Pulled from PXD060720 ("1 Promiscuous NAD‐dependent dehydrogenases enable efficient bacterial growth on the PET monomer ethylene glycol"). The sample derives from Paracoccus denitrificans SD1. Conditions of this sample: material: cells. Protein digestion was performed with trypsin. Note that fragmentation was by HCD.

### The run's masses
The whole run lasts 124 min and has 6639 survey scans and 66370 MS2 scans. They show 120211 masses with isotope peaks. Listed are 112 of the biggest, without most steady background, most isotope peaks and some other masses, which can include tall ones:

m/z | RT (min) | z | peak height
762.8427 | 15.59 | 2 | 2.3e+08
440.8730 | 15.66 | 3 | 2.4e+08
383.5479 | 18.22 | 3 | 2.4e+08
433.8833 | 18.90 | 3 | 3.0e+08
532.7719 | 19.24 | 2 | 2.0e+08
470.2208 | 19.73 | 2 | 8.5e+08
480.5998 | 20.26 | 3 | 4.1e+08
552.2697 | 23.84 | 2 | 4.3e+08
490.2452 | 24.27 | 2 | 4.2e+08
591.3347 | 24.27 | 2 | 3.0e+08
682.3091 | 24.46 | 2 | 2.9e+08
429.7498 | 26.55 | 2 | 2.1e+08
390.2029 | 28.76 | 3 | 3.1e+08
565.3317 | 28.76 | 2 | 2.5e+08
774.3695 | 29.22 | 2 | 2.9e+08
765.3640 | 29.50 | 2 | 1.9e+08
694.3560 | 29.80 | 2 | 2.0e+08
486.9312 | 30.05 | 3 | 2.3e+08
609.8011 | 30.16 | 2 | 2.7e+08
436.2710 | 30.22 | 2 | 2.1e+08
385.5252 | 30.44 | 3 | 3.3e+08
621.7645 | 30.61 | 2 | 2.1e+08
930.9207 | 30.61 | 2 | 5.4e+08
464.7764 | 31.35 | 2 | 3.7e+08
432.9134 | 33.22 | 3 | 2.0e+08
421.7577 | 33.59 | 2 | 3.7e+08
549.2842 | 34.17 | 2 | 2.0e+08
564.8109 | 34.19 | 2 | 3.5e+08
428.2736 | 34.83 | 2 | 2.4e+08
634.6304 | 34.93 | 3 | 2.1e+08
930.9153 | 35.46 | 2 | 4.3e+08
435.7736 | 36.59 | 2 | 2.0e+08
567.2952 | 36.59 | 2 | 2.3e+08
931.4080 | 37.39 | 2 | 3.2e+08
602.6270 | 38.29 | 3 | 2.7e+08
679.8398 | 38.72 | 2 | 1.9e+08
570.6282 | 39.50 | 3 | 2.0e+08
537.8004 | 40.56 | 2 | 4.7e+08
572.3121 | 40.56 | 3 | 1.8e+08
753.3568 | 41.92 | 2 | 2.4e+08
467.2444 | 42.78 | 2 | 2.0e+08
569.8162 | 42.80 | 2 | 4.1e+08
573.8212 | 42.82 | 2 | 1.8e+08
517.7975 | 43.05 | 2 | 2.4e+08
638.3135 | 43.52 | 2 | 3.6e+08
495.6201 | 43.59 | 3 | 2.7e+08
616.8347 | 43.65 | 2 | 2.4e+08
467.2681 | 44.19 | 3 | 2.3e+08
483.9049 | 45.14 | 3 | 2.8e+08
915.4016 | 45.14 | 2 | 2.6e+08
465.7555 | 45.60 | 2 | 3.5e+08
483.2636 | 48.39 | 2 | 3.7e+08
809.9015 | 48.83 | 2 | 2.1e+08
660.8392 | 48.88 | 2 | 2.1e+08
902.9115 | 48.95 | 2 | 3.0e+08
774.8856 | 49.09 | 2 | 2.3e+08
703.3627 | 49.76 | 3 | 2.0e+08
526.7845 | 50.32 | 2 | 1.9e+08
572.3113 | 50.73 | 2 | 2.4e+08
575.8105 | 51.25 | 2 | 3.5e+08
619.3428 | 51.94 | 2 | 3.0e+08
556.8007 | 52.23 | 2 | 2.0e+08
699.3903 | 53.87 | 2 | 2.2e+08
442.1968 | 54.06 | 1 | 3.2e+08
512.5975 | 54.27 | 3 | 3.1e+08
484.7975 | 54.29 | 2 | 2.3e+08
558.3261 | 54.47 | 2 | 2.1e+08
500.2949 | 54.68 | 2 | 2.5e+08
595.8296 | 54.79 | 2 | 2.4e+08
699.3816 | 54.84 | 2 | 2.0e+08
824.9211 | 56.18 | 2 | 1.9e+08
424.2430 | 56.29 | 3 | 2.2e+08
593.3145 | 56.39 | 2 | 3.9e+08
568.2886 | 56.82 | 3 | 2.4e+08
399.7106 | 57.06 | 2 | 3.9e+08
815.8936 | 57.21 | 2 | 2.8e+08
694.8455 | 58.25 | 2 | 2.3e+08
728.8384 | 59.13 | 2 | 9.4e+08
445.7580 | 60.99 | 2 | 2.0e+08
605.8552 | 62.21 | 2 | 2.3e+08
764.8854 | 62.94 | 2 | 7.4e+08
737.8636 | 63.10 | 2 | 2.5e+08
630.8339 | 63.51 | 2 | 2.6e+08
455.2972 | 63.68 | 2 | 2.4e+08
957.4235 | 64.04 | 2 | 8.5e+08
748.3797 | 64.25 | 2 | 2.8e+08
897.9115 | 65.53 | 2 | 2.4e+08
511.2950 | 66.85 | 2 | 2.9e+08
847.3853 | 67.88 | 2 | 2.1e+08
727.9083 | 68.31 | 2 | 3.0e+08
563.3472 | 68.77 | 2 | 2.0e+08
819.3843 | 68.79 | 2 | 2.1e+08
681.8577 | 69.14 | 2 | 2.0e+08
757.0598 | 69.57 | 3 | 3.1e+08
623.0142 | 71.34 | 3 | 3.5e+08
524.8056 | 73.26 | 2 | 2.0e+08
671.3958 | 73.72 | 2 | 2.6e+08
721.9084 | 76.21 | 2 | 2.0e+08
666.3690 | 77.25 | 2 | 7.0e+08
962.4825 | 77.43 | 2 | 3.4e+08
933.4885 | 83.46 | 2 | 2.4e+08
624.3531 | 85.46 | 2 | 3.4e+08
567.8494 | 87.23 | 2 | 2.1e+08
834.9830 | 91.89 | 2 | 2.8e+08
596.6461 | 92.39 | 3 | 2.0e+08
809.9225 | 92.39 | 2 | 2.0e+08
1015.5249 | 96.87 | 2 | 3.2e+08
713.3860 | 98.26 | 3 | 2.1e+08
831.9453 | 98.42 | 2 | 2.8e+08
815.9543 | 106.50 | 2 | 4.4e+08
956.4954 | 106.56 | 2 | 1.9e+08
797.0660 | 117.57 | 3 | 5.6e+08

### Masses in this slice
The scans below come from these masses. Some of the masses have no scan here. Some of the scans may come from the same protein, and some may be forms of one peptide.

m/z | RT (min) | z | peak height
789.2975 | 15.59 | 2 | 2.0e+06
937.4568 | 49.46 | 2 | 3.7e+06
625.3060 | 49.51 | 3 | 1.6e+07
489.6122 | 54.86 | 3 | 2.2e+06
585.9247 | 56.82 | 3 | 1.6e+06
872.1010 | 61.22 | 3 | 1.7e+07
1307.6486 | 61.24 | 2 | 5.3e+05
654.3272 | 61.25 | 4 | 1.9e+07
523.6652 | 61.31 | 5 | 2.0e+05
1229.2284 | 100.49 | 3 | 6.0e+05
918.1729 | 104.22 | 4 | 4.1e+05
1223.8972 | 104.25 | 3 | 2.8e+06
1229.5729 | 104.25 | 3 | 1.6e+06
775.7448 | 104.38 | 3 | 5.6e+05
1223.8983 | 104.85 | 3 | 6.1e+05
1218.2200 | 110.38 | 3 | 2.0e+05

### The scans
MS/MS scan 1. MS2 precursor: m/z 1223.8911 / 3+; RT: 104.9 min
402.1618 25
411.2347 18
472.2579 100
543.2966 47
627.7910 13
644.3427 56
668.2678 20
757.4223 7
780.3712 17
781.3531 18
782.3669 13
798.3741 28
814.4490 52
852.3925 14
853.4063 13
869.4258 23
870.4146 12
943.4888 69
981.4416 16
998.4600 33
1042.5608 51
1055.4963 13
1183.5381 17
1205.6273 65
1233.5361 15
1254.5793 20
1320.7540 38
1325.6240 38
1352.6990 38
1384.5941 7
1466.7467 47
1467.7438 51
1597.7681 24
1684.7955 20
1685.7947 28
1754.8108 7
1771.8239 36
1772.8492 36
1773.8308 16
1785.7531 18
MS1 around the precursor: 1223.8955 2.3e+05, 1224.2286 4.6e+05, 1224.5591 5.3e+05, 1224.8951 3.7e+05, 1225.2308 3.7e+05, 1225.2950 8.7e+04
Marked peaks:
* 472.2579 = y4
* 543.2966 = y5 +A
* 644.3427 = y6 +T
* 757.4223 = y7 +I
* 814.4490 = y8 +G
* 943.4888 = y9 +E
* 1042.5608 = y10 +V
* 1205.6273 = y11 +Y
* 1352.6990 = y12 +F
* 1466.7467 = y13 +N
* 1597.7681 = y14 +M
* 1684.7955 = y15 +S
* 1771.8239 = y16 +S
* 402.1618 = b4
* 798.3741 = b7 +PWL
* 869.4258 = b8 +A
* 998.4600 = b9 +E
* 1055.4963 = b10 +G
* 1183.5381 = b11 +Q
* 1254.5793 = b12 +A
* 1325.6240 = b13 +A
* 1785.7531 = b17
* 1754.8108 = y16-17
* 668.2678 = b6-17
* 780.3712 = b7-18
* 781.3531 = b7-17
* 852.3925 = b8-17
* 981.4416 = b9-17
* 1467.7438 = y13 M+1
* 1685.7947 = y15 M+1
Leading candidate: QDGTPWLAEGQAASDEELSSMNFYVEGITAPMPK (near certain)

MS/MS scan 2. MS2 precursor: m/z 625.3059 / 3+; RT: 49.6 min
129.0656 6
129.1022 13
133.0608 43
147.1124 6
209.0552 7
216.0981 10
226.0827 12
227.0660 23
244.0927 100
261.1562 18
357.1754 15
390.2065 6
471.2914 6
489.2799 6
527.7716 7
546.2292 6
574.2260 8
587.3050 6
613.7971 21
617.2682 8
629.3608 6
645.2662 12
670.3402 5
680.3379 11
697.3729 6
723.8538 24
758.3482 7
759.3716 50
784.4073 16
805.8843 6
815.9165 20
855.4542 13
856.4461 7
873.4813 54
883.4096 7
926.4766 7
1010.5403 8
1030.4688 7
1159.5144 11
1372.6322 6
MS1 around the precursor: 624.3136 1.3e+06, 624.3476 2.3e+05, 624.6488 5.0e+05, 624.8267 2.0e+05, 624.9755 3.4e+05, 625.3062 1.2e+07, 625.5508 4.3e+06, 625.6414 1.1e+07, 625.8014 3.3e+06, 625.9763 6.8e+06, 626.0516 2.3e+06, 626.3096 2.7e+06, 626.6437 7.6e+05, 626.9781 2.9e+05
Marked peaks:
* 147.1124 = y1 +K
* 261.1562 = y2 +N
* 471.2914 = y4 +PL
* 629.3608 = y6 +TG
* 873.4813 = y8 +PF
* 1010.5403 = y9 +H
* 587.3050 = y10^2+ +Y
* 680.3379 = y12^2+ +GE
* 723.8538 = y13^2+ +S
* 759.3716 = y14^2+ +A
* 815.9165 = y15^2+ +I
* 244.0927 = b2 +DQ
* 357.1754 = b3 +I
* 129.1022 = y1-18
* 226.0827 = b2-18
* 227.0660 = b2-17
* 216.0981 = a2
Leading candidate: DQIASGEYHPFTGPLNK (near certain)

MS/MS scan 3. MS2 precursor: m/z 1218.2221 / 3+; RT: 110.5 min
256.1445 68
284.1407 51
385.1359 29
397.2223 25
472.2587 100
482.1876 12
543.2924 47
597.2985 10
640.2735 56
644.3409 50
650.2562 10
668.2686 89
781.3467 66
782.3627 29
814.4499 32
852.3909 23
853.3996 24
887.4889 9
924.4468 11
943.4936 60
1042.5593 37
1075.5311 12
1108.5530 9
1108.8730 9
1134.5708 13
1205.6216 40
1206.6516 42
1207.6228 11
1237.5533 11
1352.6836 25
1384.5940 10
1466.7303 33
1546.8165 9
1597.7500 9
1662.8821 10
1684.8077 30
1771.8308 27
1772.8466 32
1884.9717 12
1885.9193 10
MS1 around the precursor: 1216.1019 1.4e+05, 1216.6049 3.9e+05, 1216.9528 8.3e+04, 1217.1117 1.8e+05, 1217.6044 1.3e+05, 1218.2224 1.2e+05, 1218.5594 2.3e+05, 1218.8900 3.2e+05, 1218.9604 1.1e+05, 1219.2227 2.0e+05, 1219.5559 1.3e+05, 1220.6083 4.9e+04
Relative to scan 1, the neutral mass is about 17.01 Da lighter. The peaks in common include scan 1's y9, y10, y11, y12, y13, y14, y15 and y16. Shifted by that mass: scan 1's b12 to 1237.5533.
Marked peaks:
* 472.2587 = y4
* 543.2924 = y5 +A
* 644.3409 = y6 +T
* 814.4499 = y8 +GI
* 943.4936 = y9 +E
* 1042.5593 = y10 +V
* 1205.6216 = y11 +Y
* 1352.6836 = y12 +F
* 1466.7303 = y13 +N
* 1597.7500 = y14 +M
* 1684.8077 = y15 +S
* 1771.8308 = y16 +S
* 385.1359 = b4
* 482.1876 = b5 +P
* 668.2686 = b6 +W
* 781.3467 = b7 +L
* 852.3909 = b8 +A
* 1237.5533 = b12
* 650.2562 = b6-18
* 640.2735 = a6
* 256.1445 = int. PW-28
* 284.1407 = int. PW
* 397.2223 = int. PWL
* 597.2985 = int. PWLAE
* 853.3996 = b8 M+1
* 1772.8466 = y16 M+1
Leading candidate: [Gln->pyro-Glu]-QDGTPWLAEGQAASDEELSSMNFYVEGITAPMPK (near certain)

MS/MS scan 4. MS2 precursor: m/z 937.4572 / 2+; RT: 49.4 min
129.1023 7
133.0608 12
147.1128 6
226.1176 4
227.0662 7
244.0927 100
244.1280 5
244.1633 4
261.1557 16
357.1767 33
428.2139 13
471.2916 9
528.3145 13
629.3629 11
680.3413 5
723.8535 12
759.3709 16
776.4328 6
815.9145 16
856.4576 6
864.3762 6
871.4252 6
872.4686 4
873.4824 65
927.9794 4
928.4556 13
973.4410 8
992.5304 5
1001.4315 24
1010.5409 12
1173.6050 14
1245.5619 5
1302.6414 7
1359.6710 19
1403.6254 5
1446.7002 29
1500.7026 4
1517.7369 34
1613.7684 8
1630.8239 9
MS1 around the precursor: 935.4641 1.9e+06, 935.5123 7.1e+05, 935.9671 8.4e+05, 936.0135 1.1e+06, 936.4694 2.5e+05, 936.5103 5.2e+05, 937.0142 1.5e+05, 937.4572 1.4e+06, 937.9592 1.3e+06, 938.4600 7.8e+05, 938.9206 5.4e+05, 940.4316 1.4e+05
The same neutral mass as scan 2, at another charge and at about the same time. Shared peaks include that scan's y4, y6, y8, y9, y12^2+, y13^2+, y14^2+ and y15^2+.
Marked peaks:
* 147.1128 = y1 +K
* 261.1557 = y2 +N
* 471.2916 = y4 +PL
* 528.3145 = y5 +G
* 629.3629 = y6 +T
* 776.4328 = y7 +F
* 873.4824 = y8 +P
* 1010.5409 = y9 +H
* 1173.6050 = y10 +Y
* 1302.6414 = y11 +E
* 1359.6710 = y12 +G
* 680.3413 = y12^2+
* 1446.7002 = y13 +S
* 723.8535 = y13^2+
* 1517.7369 = y14 +A
* 759.3709 = y14^2+
* 1630.8239 = y15 +I
* 815.9145 = y15^2+
* 244.0927 = b2 +DQ
* 357.1767 = b3 +I
* 428.2139 = b4 +A
* 864.3762 = b8
* 1001.4315 = b9 +H
* 1245.5619 = b11 +PF
* 1403.6254 = b13 +TG
* 1613.7684 = b15 +PL
* 129.1023 = y1-18
* 244.1280 = y2-17
* 856.4576 = y8-17
* 992.5304 = y9-18
* 871.4252 = y16-17^2+
* 227.0662 = b2-17
* 973.4410 = a9
* 928.4556 = parent-18^2+
Leading candidate: DQIASGEYHPFTGPLNK (near certain)

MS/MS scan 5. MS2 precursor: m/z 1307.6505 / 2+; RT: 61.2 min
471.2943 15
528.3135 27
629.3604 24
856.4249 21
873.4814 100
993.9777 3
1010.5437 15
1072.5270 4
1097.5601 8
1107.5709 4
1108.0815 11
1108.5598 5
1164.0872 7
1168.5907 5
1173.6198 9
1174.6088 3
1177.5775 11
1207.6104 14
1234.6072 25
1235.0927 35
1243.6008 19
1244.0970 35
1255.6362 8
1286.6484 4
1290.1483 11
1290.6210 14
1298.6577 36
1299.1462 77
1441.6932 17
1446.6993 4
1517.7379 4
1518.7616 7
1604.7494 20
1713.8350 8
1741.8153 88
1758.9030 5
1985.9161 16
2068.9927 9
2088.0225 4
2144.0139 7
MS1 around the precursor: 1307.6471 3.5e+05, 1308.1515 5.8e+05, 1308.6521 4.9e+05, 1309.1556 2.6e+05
Compared with scan 4, the neutral mass is about 740.39 Da heavier. Shared peaks include scan 4's y4, y5, y6, y8, y9, y10, y13 and y14. Moved by the same mass: scan 4's b3 to 1097.5601 (b10 here), b4 to 1168.5907 (b11 here), b8 to 1604.7494 (b15 here), b9 to 1741.8153 (b16 here), b11 to 1985.9161 (b18 here).
Marked peaks:
* 471.2943 = y4
* 528.3135 = y5 +G
* 629.3604 = y6 +T
* 873.4814 = y8 +PF
* 1010.5437 = y9 +H
* 1173.6198 = y10 +Y
* 1446.6993 = y13 +SGE
* 1517.7379 = y14 +A
* 1758.9030 = y16 +QI
* 1107.5709 = y20^2+
* 1207.6104 = y22^2+ +AE
* 856.4249 = b8
* 1097.5601 = b10 +QI
* 1168.5907 = b11 +A
* 1255.6362 = b12 +S
* 1441.6932 = b14 +GE
* 1604.7494 = b15 +Y
* 1741.8153 = b16 +H
* 1985.9161 = b18 +PF
* 2144.0139 = b20 +TG
* 1072.5270 = b20^2+
* 1177.5775 = b22^2+ +PL
* 1234.6072 = b23^2+ +N
* 2068.9927 = b19-18
* 1298.6577 = parent-18^2+
* 1299.1462 = parent-17^2+
* 1108.0815 = y20^2+ M+1
Leading candidate: AEAEALRDQIASGEYHPFTGPLNK (near certain)

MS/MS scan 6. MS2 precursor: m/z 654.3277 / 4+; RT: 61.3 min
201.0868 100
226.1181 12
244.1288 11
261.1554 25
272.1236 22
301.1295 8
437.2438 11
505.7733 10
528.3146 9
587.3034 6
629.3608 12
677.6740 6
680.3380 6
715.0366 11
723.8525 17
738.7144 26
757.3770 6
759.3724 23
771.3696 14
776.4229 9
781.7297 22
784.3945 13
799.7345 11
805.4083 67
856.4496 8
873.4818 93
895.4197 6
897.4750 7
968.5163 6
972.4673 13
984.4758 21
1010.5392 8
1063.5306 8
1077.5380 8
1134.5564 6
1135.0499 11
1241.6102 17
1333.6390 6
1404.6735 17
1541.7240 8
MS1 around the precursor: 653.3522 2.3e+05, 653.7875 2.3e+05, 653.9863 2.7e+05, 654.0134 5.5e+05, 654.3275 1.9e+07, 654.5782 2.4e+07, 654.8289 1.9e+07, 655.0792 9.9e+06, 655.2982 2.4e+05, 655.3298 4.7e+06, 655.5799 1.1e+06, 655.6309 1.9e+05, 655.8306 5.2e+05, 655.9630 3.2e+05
The same neutral mass as scan 5, at another charge and at about the same time. The peaks in common include that scan's y5, y6, y8 and y9.
Marked peaks:
* 261.1554 = y2 +NK
* 528.3146 = y5 +GPL
* 629.3608 = y6 +T
* 776.4229 = y7 +F
* 873.4818 = y8 +P
* 437.2438 = y8^2+
* 1010.5392 = y9 +H
* 505.7733 = y9^2+
* 587.3034 = y10^2+ +Y
* 680.3380 = y12^2+ +GE
* 723.8525 = y13^2+ +S
* 759.3724 = y14^2+ +A
* 715.0366 = y19^3+
* 738.7144 = y20^3+ +A
* 781.7297 = y21^3+ +E
* 805.4083 = y22^3+ +A
* 201.0868 = b2 +AE
* 272.1236 = b3 +A
* 984.4758 = b9
* 856.4496 = y8-17
* 1063.5306 = y19-17^2+
* 244.1288 = a3
* 301.1295 = int. YH
Leading candidate: AEAEALRDQIASGEYHPFTGPLNK (near certain)

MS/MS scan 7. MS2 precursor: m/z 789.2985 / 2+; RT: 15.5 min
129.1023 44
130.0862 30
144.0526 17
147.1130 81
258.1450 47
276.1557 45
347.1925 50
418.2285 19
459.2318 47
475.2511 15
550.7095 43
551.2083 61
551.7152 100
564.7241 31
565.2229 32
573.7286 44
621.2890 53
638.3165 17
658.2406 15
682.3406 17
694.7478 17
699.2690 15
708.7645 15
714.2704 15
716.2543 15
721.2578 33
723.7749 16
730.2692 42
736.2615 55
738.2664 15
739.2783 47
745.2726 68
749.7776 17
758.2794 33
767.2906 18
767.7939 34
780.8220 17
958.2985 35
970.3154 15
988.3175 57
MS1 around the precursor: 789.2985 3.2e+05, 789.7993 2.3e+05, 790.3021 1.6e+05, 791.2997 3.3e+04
Marked peaks: nothing assigned
Leading candidate: unassigned

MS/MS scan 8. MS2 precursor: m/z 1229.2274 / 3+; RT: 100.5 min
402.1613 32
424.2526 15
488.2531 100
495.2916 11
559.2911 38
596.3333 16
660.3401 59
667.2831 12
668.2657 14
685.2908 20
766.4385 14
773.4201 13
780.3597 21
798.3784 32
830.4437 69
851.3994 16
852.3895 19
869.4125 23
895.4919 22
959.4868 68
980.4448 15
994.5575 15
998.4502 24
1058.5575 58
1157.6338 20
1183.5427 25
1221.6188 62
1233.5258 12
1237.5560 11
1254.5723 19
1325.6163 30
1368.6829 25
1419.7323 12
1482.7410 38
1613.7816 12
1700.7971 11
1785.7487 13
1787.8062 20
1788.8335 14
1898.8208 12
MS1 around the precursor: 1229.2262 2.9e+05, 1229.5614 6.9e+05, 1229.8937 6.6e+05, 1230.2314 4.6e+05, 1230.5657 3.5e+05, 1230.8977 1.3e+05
Compared with scan 1, the neutral mass is about 16.01 Da heavier. Shared peaks include scan 1's b4, b7, b8, b9, b11, b12, b13 and b17. Shifted by that mass: scan 1's y6 to 660.3401, y7 to 773.4201, y8 to 830.4437, y9 to 959.4868, y10 to 1058.5575.
Marked peaks:
* 488.2531 = y4
* 559.2911 = y5 +A
* 660.3401 = y6 +T
* 773.4201 = y7 +I
* 830.4437 = y8 +G
* 959.4868 = y9 +E
* 1058.5575 = y10 +V
* 1221.6188 = y11 +Y
* 1368.6829 = y12 +F
* 1482.7410 = y13 +N
* 1613.7816 = y14 +M
* 1700.7971 = y15 +S
* 402.1613 = b4
* 685.2908 = b6 +PW
* 798.3784 = b7 +L
* 869.4125 = b8 +A
* 998.4502 = b9 +E
* 1183.5427 = b11 +GQ
* 1254.5723 = b12 +A
* 1325.6163 = b13 +A
* 1785.7487 = b17
* 1898.8208 = b18 +L
* 424.2526 = y4-64
* 495.2916 = y5-64
* 895.4919 = y9-64
* 994.5575 = y10-64
* 667.2831 = b6-18
* 668.2657 = b6-17
* 780.3597 = b7-18
* 851.3994 = b8-18
* 852.3895 = b8-17
* 980.4448 = b9-18
* 1237.5560 = b12-17
Leading candidate: QDGTPWLAEGQAASDEELSSMNFYVEGITAPM[Oxidation]PK (near certain)

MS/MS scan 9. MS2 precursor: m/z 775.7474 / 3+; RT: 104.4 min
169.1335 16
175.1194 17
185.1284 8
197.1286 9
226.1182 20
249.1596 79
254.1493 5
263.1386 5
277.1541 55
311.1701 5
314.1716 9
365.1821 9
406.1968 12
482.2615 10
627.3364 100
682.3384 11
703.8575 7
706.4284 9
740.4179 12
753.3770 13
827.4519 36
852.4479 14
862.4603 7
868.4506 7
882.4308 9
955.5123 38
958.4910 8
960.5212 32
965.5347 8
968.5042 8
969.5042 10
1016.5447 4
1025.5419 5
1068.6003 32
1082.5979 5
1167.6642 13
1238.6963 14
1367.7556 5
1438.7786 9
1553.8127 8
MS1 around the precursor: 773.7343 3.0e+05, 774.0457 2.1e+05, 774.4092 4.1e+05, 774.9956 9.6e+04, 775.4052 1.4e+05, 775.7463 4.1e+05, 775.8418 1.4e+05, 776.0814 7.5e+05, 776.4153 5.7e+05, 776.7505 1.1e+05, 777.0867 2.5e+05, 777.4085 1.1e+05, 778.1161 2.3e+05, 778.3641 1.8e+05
Marked peaks:
* 175.1194 = y1 +R
* 627.3364 = y5
* 314.1716 = y5^2+
* 740.4179 = y6 +I
* 827.4519 = y7 +S
* 955.5123 = y8 +Q
* 1068.6003 = y9 +I
* 1167.6642 = y10 +V
* 1238.6963 = y11 +A
* 1367.7556 = y12 +E
* 1438.7786 = y13 +A
* 1553.8127 = y14 +D
* 862.4603 = y16^2+ +GL
* 960.5212 = y18^2+ +PV
* 277.1541 = b2 +YL
* 406.1968 = b3 +E
* 958.4910 = b9
* 249.1596 = a2
* 169.1335 = int. PV-28
* 197.1286 = int. PV
* 254.1493 = int. PVG
* 482.2615 = int. PVGLD
Leading candidate: YLEPVGLDAEAVIQSIPAHFR (near certain)

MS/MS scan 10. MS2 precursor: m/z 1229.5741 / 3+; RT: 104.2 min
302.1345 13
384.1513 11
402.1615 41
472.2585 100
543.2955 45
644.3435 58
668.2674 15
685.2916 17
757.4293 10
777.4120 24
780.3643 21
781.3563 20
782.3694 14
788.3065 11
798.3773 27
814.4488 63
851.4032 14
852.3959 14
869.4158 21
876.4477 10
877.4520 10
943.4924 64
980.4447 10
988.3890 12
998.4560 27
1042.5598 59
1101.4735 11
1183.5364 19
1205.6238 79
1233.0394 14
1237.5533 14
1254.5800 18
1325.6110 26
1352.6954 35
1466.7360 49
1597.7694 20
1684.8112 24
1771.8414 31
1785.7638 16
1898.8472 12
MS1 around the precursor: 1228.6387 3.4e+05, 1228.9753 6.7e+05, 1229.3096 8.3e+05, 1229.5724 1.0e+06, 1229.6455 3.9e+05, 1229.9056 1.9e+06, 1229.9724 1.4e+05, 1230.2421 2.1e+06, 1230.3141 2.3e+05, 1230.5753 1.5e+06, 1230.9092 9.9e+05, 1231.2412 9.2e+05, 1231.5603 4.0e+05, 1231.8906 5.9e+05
Marked peaks:
* 472.2585 = y4
* 543.2955 = y5 +A
* 644.3435 = y6 +T
* 757.4293 = y7 +I
* 814.4488 = y8 +G
* 943.4924 = y9 +E
* 1042.5598 = y10 +V
* 1205.6238 = y11 +Y
* 1352.6954 = y12 +F
* 1466.7360 = y13 +N
* 402.1615 = b4
* 685.2916 = b6 +PW
* 798.3773 = b7 +L
* 869.4158 = b8 +A
* 998.4560 = b9 +E
* 1183.5364 = b11 +GQ
* 1254.5800 = b12 +A
* 1325.6110 = b13 +A
* 1785.7638 = b17
* 1898.8472 = b18 +L
* 384.1513 = b4-18
* 668.2674 = b6-17
* 780.3643 = b7-18
* 781.3563 = b7-17
* 851.4032 = b8-18
* 852.3959 = b8-17
* 980.4447 = b9-18
* 1237.5533 = b12-17
Leading candidate: QDGTPWLAEGQAASDEELSSM[Oxidation]NFYVEGITAPMPK via the M+1 peak (very likely)

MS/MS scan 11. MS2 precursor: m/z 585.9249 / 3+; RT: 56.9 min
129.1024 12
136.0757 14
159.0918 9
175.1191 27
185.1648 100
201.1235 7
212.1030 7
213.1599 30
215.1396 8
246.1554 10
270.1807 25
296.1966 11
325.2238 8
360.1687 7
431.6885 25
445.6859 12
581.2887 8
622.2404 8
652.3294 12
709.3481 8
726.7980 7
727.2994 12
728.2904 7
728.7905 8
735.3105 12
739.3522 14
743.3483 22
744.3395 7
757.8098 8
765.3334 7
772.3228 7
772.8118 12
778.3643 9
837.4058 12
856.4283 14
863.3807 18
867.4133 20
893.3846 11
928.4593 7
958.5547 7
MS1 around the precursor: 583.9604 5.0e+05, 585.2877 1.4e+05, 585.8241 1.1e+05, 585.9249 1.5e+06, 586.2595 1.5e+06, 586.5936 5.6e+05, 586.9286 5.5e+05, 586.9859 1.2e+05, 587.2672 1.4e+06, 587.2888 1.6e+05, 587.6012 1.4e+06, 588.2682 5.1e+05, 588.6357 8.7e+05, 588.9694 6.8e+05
Marked peaks: nothing assigned
Leading candidate: no reliable match

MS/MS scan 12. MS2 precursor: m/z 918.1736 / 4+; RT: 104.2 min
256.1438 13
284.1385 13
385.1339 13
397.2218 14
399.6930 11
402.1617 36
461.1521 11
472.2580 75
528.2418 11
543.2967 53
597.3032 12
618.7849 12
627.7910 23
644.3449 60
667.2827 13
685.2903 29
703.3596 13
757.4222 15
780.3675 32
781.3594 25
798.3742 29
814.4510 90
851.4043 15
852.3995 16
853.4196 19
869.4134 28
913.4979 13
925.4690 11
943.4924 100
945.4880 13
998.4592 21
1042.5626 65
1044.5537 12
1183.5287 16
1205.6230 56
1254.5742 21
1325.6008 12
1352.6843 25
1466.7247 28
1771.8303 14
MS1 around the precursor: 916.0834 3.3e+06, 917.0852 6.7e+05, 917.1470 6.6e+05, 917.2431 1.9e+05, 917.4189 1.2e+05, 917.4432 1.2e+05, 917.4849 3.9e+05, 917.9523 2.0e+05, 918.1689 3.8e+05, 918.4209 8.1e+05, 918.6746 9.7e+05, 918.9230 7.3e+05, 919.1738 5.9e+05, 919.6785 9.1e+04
The same neutral mass as scan 1, at another charge. Shared peaks include scan 1's y7, y8, y9, y10, y11, y12, y13 and y16.
Marked peaks:
* 472.2580 = y4
* 543.2967 = y5 +A
* 644.3449 = y6 +T
* 757.4222 = y7 +I
* 814.4510 = y8 +G
* 943.4924 = y9 +E
* 1042.5626 = y10 +V
* 1205.6230 = y11 +Y
* 1352.6843 = y12 +F
* 1466.7247 = y13 +N
* 1771.8303 = y16 +SSM
* 402.1617 = b4
* 685.2903 = b6 +PW
* 798.3742 = b7 +L
* 869.4134 = b8 +A
* 998.4592 = b9 +E
* 1183.5287 = b11 +GQ
* 1254.5742 = b12 +A
* 1325.6008 = b13 +A
* 925.4690 = y9-18
* 385.1339 = b4-17
* 667.2827 = b6-18
* 780.3675 = b7-18
* 781.3594 = b7-17
* 851.4043 = b8-18
* 852.3995 = b8-17
* 256.1438 = int. PW-28
* 284.1385 = int. PW
* 397.2218 = int. PWL
* 461.1521 = int. SDEE
* 597.3032 = int. PWLAE
Leading candidate: QDGTPWLAEGQAASDEELSSMNFYVEGITAPMPK (near certain)

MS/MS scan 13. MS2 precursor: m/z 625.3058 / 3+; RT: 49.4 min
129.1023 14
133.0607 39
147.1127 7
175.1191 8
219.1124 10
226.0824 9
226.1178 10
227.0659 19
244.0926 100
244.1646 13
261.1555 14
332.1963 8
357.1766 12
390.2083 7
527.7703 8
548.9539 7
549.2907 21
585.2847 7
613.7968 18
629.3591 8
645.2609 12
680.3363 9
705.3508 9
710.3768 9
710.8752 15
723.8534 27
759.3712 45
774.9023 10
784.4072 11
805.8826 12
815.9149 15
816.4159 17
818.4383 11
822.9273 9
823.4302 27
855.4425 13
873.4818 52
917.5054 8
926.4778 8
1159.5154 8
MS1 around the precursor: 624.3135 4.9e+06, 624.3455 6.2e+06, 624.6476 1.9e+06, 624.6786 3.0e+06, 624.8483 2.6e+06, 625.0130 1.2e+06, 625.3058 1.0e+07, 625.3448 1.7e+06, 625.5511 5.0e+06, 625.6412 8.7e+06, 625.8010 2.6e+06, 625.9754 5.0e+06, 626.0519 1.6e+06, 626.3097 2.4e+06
The same precursor as scan 2 and at about the same time. The peaks in common include that scan's y1, y2, y6, y8, y12^2+, y13^2+, y14^2+ and y15^2+.
Marked peaks:
* 147.1127 = y1 +K
* 261.1555 = y2 +N
* 629.3591 = y6
* 873.4818 = y8 +PF
* 680.3363 = y12^2+
* 723.8534 = y13^2+ +S
* 759.3712 = y14^2+ +A
* 815.9149 = y15^2+ +I
* 244.0926 = b2 +DQ
* 357.1766 = b3 +I
* 129.1023 = y1-18
* 226.0824 = b2-18
* 227.0659 = b2-17
* 816.4159 = y15^2+ M+1
Leading candidate: DQIASGEYHPFTGPLNK (near certain)

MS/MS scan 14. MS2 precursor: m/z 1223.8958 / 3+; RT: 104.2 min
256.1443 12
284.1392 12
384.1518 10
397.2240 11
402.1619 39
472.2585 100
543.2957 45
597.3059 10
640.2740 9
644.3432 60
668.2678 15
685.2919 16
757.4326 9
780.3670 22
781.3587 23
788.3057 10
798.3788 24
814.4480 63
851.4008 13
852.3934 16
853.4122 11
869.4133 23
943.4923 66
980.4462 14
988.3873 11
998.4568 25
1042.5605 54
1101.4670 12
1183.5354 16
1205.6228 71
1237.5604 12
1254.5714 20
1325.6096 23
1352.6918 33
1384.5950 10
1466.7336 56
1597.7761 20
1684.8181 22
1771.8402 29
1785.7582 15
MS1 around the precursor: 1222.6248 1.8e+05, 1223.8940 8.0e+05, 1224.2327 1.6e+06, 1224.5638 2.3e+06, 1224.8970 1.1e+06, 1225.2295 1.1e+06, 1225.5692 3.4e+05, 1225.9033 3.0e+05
The same neutral mass as scan 12, at another charge and at about the same time. Shared peaks include scan 12's y7, y8, y9, y10, y11, y12, y13 and y16.
Marked peaks:
* 472.2585 = y4
* 543.2957 = y5 +A
* 644.3432 = y6 +T
* 757.4326 = y7 +I
* 814.4480 = y8 +G
* 943.4923 = y9 +E
* 1042.5605 = y10 +V
* 1205.6228 = y11 +Y
* 1352.6918 = y12 +F
* 1466.7336 = y13 +N
* 1597.7761 = y14 +M
* 1684.8181 = y15 +S
* 1771.8402 = y16 +S
* 402.1619 = b4
* 685.2919 = b6 +PW
* 798.3788 = b7 +L
* 869.4133 = b8 +A
* 998.4568 = b9 +E
* 1183.5354 = b11 +GQ
* 1254.5714 = b12 +A
* 1325.6096 = b13 +A
* 1785.7582 = b17
* 384.1518 = b4-18
* 668.2678 = b6-17
* 780.3670 = b7-18
* 781.3587 = b7-17
* 851.4008 = b8-18
* 852.3934 = b8-17
* 980.4462 = b9-18
* 256.1443 = int. PW-28
* 284.1392 = int. PW
* 397.2240 = int. PWL
* 597.3059 = int. PWLAE
Leading candidate: QDGTPWLAEGQAASDEELSSMNFYVEGITAPMPK (near certain)

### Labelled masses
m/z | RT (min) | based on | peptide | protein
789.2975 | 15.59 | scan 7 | not assigned | -
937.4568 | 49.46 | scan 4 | DQIASGEYHPFTGPLNK | Nucleoside-binding protein (A1B2W9)
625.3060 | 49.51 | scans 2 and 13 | DQIASGEYHPFTGPLNK | Nucleoside-binding protein (A1B2W9)
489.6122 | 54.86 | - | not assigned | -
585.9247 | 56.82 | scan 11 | not assigned | -
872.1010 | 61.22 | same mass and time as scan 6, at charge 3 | AEAEALRDQIASGEYHPFTGPLNK | Nucleoside-binding protein (A1B2W9)
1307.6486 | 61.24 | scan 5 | AEAEALRDQIASGEYHPFTGPLNK | Nucleoside-binding protein (A1B2W9)
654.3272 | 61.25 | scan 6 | AEAEALRDQIASGEYHPFTGPLNK | Nucleoside-binding protein (A1B2W9)
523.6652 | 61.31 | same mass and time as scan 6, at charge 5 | AEAEALRDQIASGEYHPFTGPLNK | Nucleoside-binding protein (A1B2W9)
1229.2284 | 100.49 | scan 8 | QDGTPWLAEGQAASDEELSSMNFYVEGITAPM[Oxidation]PK | Nucleoside-binding protein (A1B2W9)
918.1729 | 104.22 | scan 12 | QDGTPWLAEGQAASDEELSSMNFYVEGITAPMPK | Nucleoside-binding protein (A1B2W9)
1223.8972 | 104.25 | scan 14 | QDGTPWLAEGQAASDEELSSMNFYVEGITAPMPK | Nucleoside-binding protein (A1B2W9)
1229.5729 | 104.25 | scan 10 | QDGTPWLAEGQAASDEELSSM[Oxidation]NFYVEGITAPMPK via the M+1 peak | Nucleoside-binding protein (A1B2W9)
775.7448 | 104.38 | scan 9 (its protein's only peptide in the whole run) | YLEPVGLDAEAVIQSIPAHFR | Putative spermidine/putrescine transport system substrate-binding protein (A1BBN9) (rests on one peptide)
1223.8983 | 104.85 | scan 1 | QDGTPWLAEGQAASDEELSSMNFYVEGITAPMPK | Nucleoside-binding protein (A1B2W9)
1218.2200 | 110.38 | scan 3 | [Gln->pyro-Glu]-QDGTPWLAEGQAASDEELSSMNFYVEGITAPMPK | Nucleoside-binding protein (A1B2W9)

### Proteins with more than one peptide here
- Scans 1, 2, 3, 4, 5, 6, 8, 10, 12, 13 and 14: 3 peptides of Nucleoside-binding protein (Pden_1766, A1B2W9). These scans cover residues 301-358 of its 358 residues.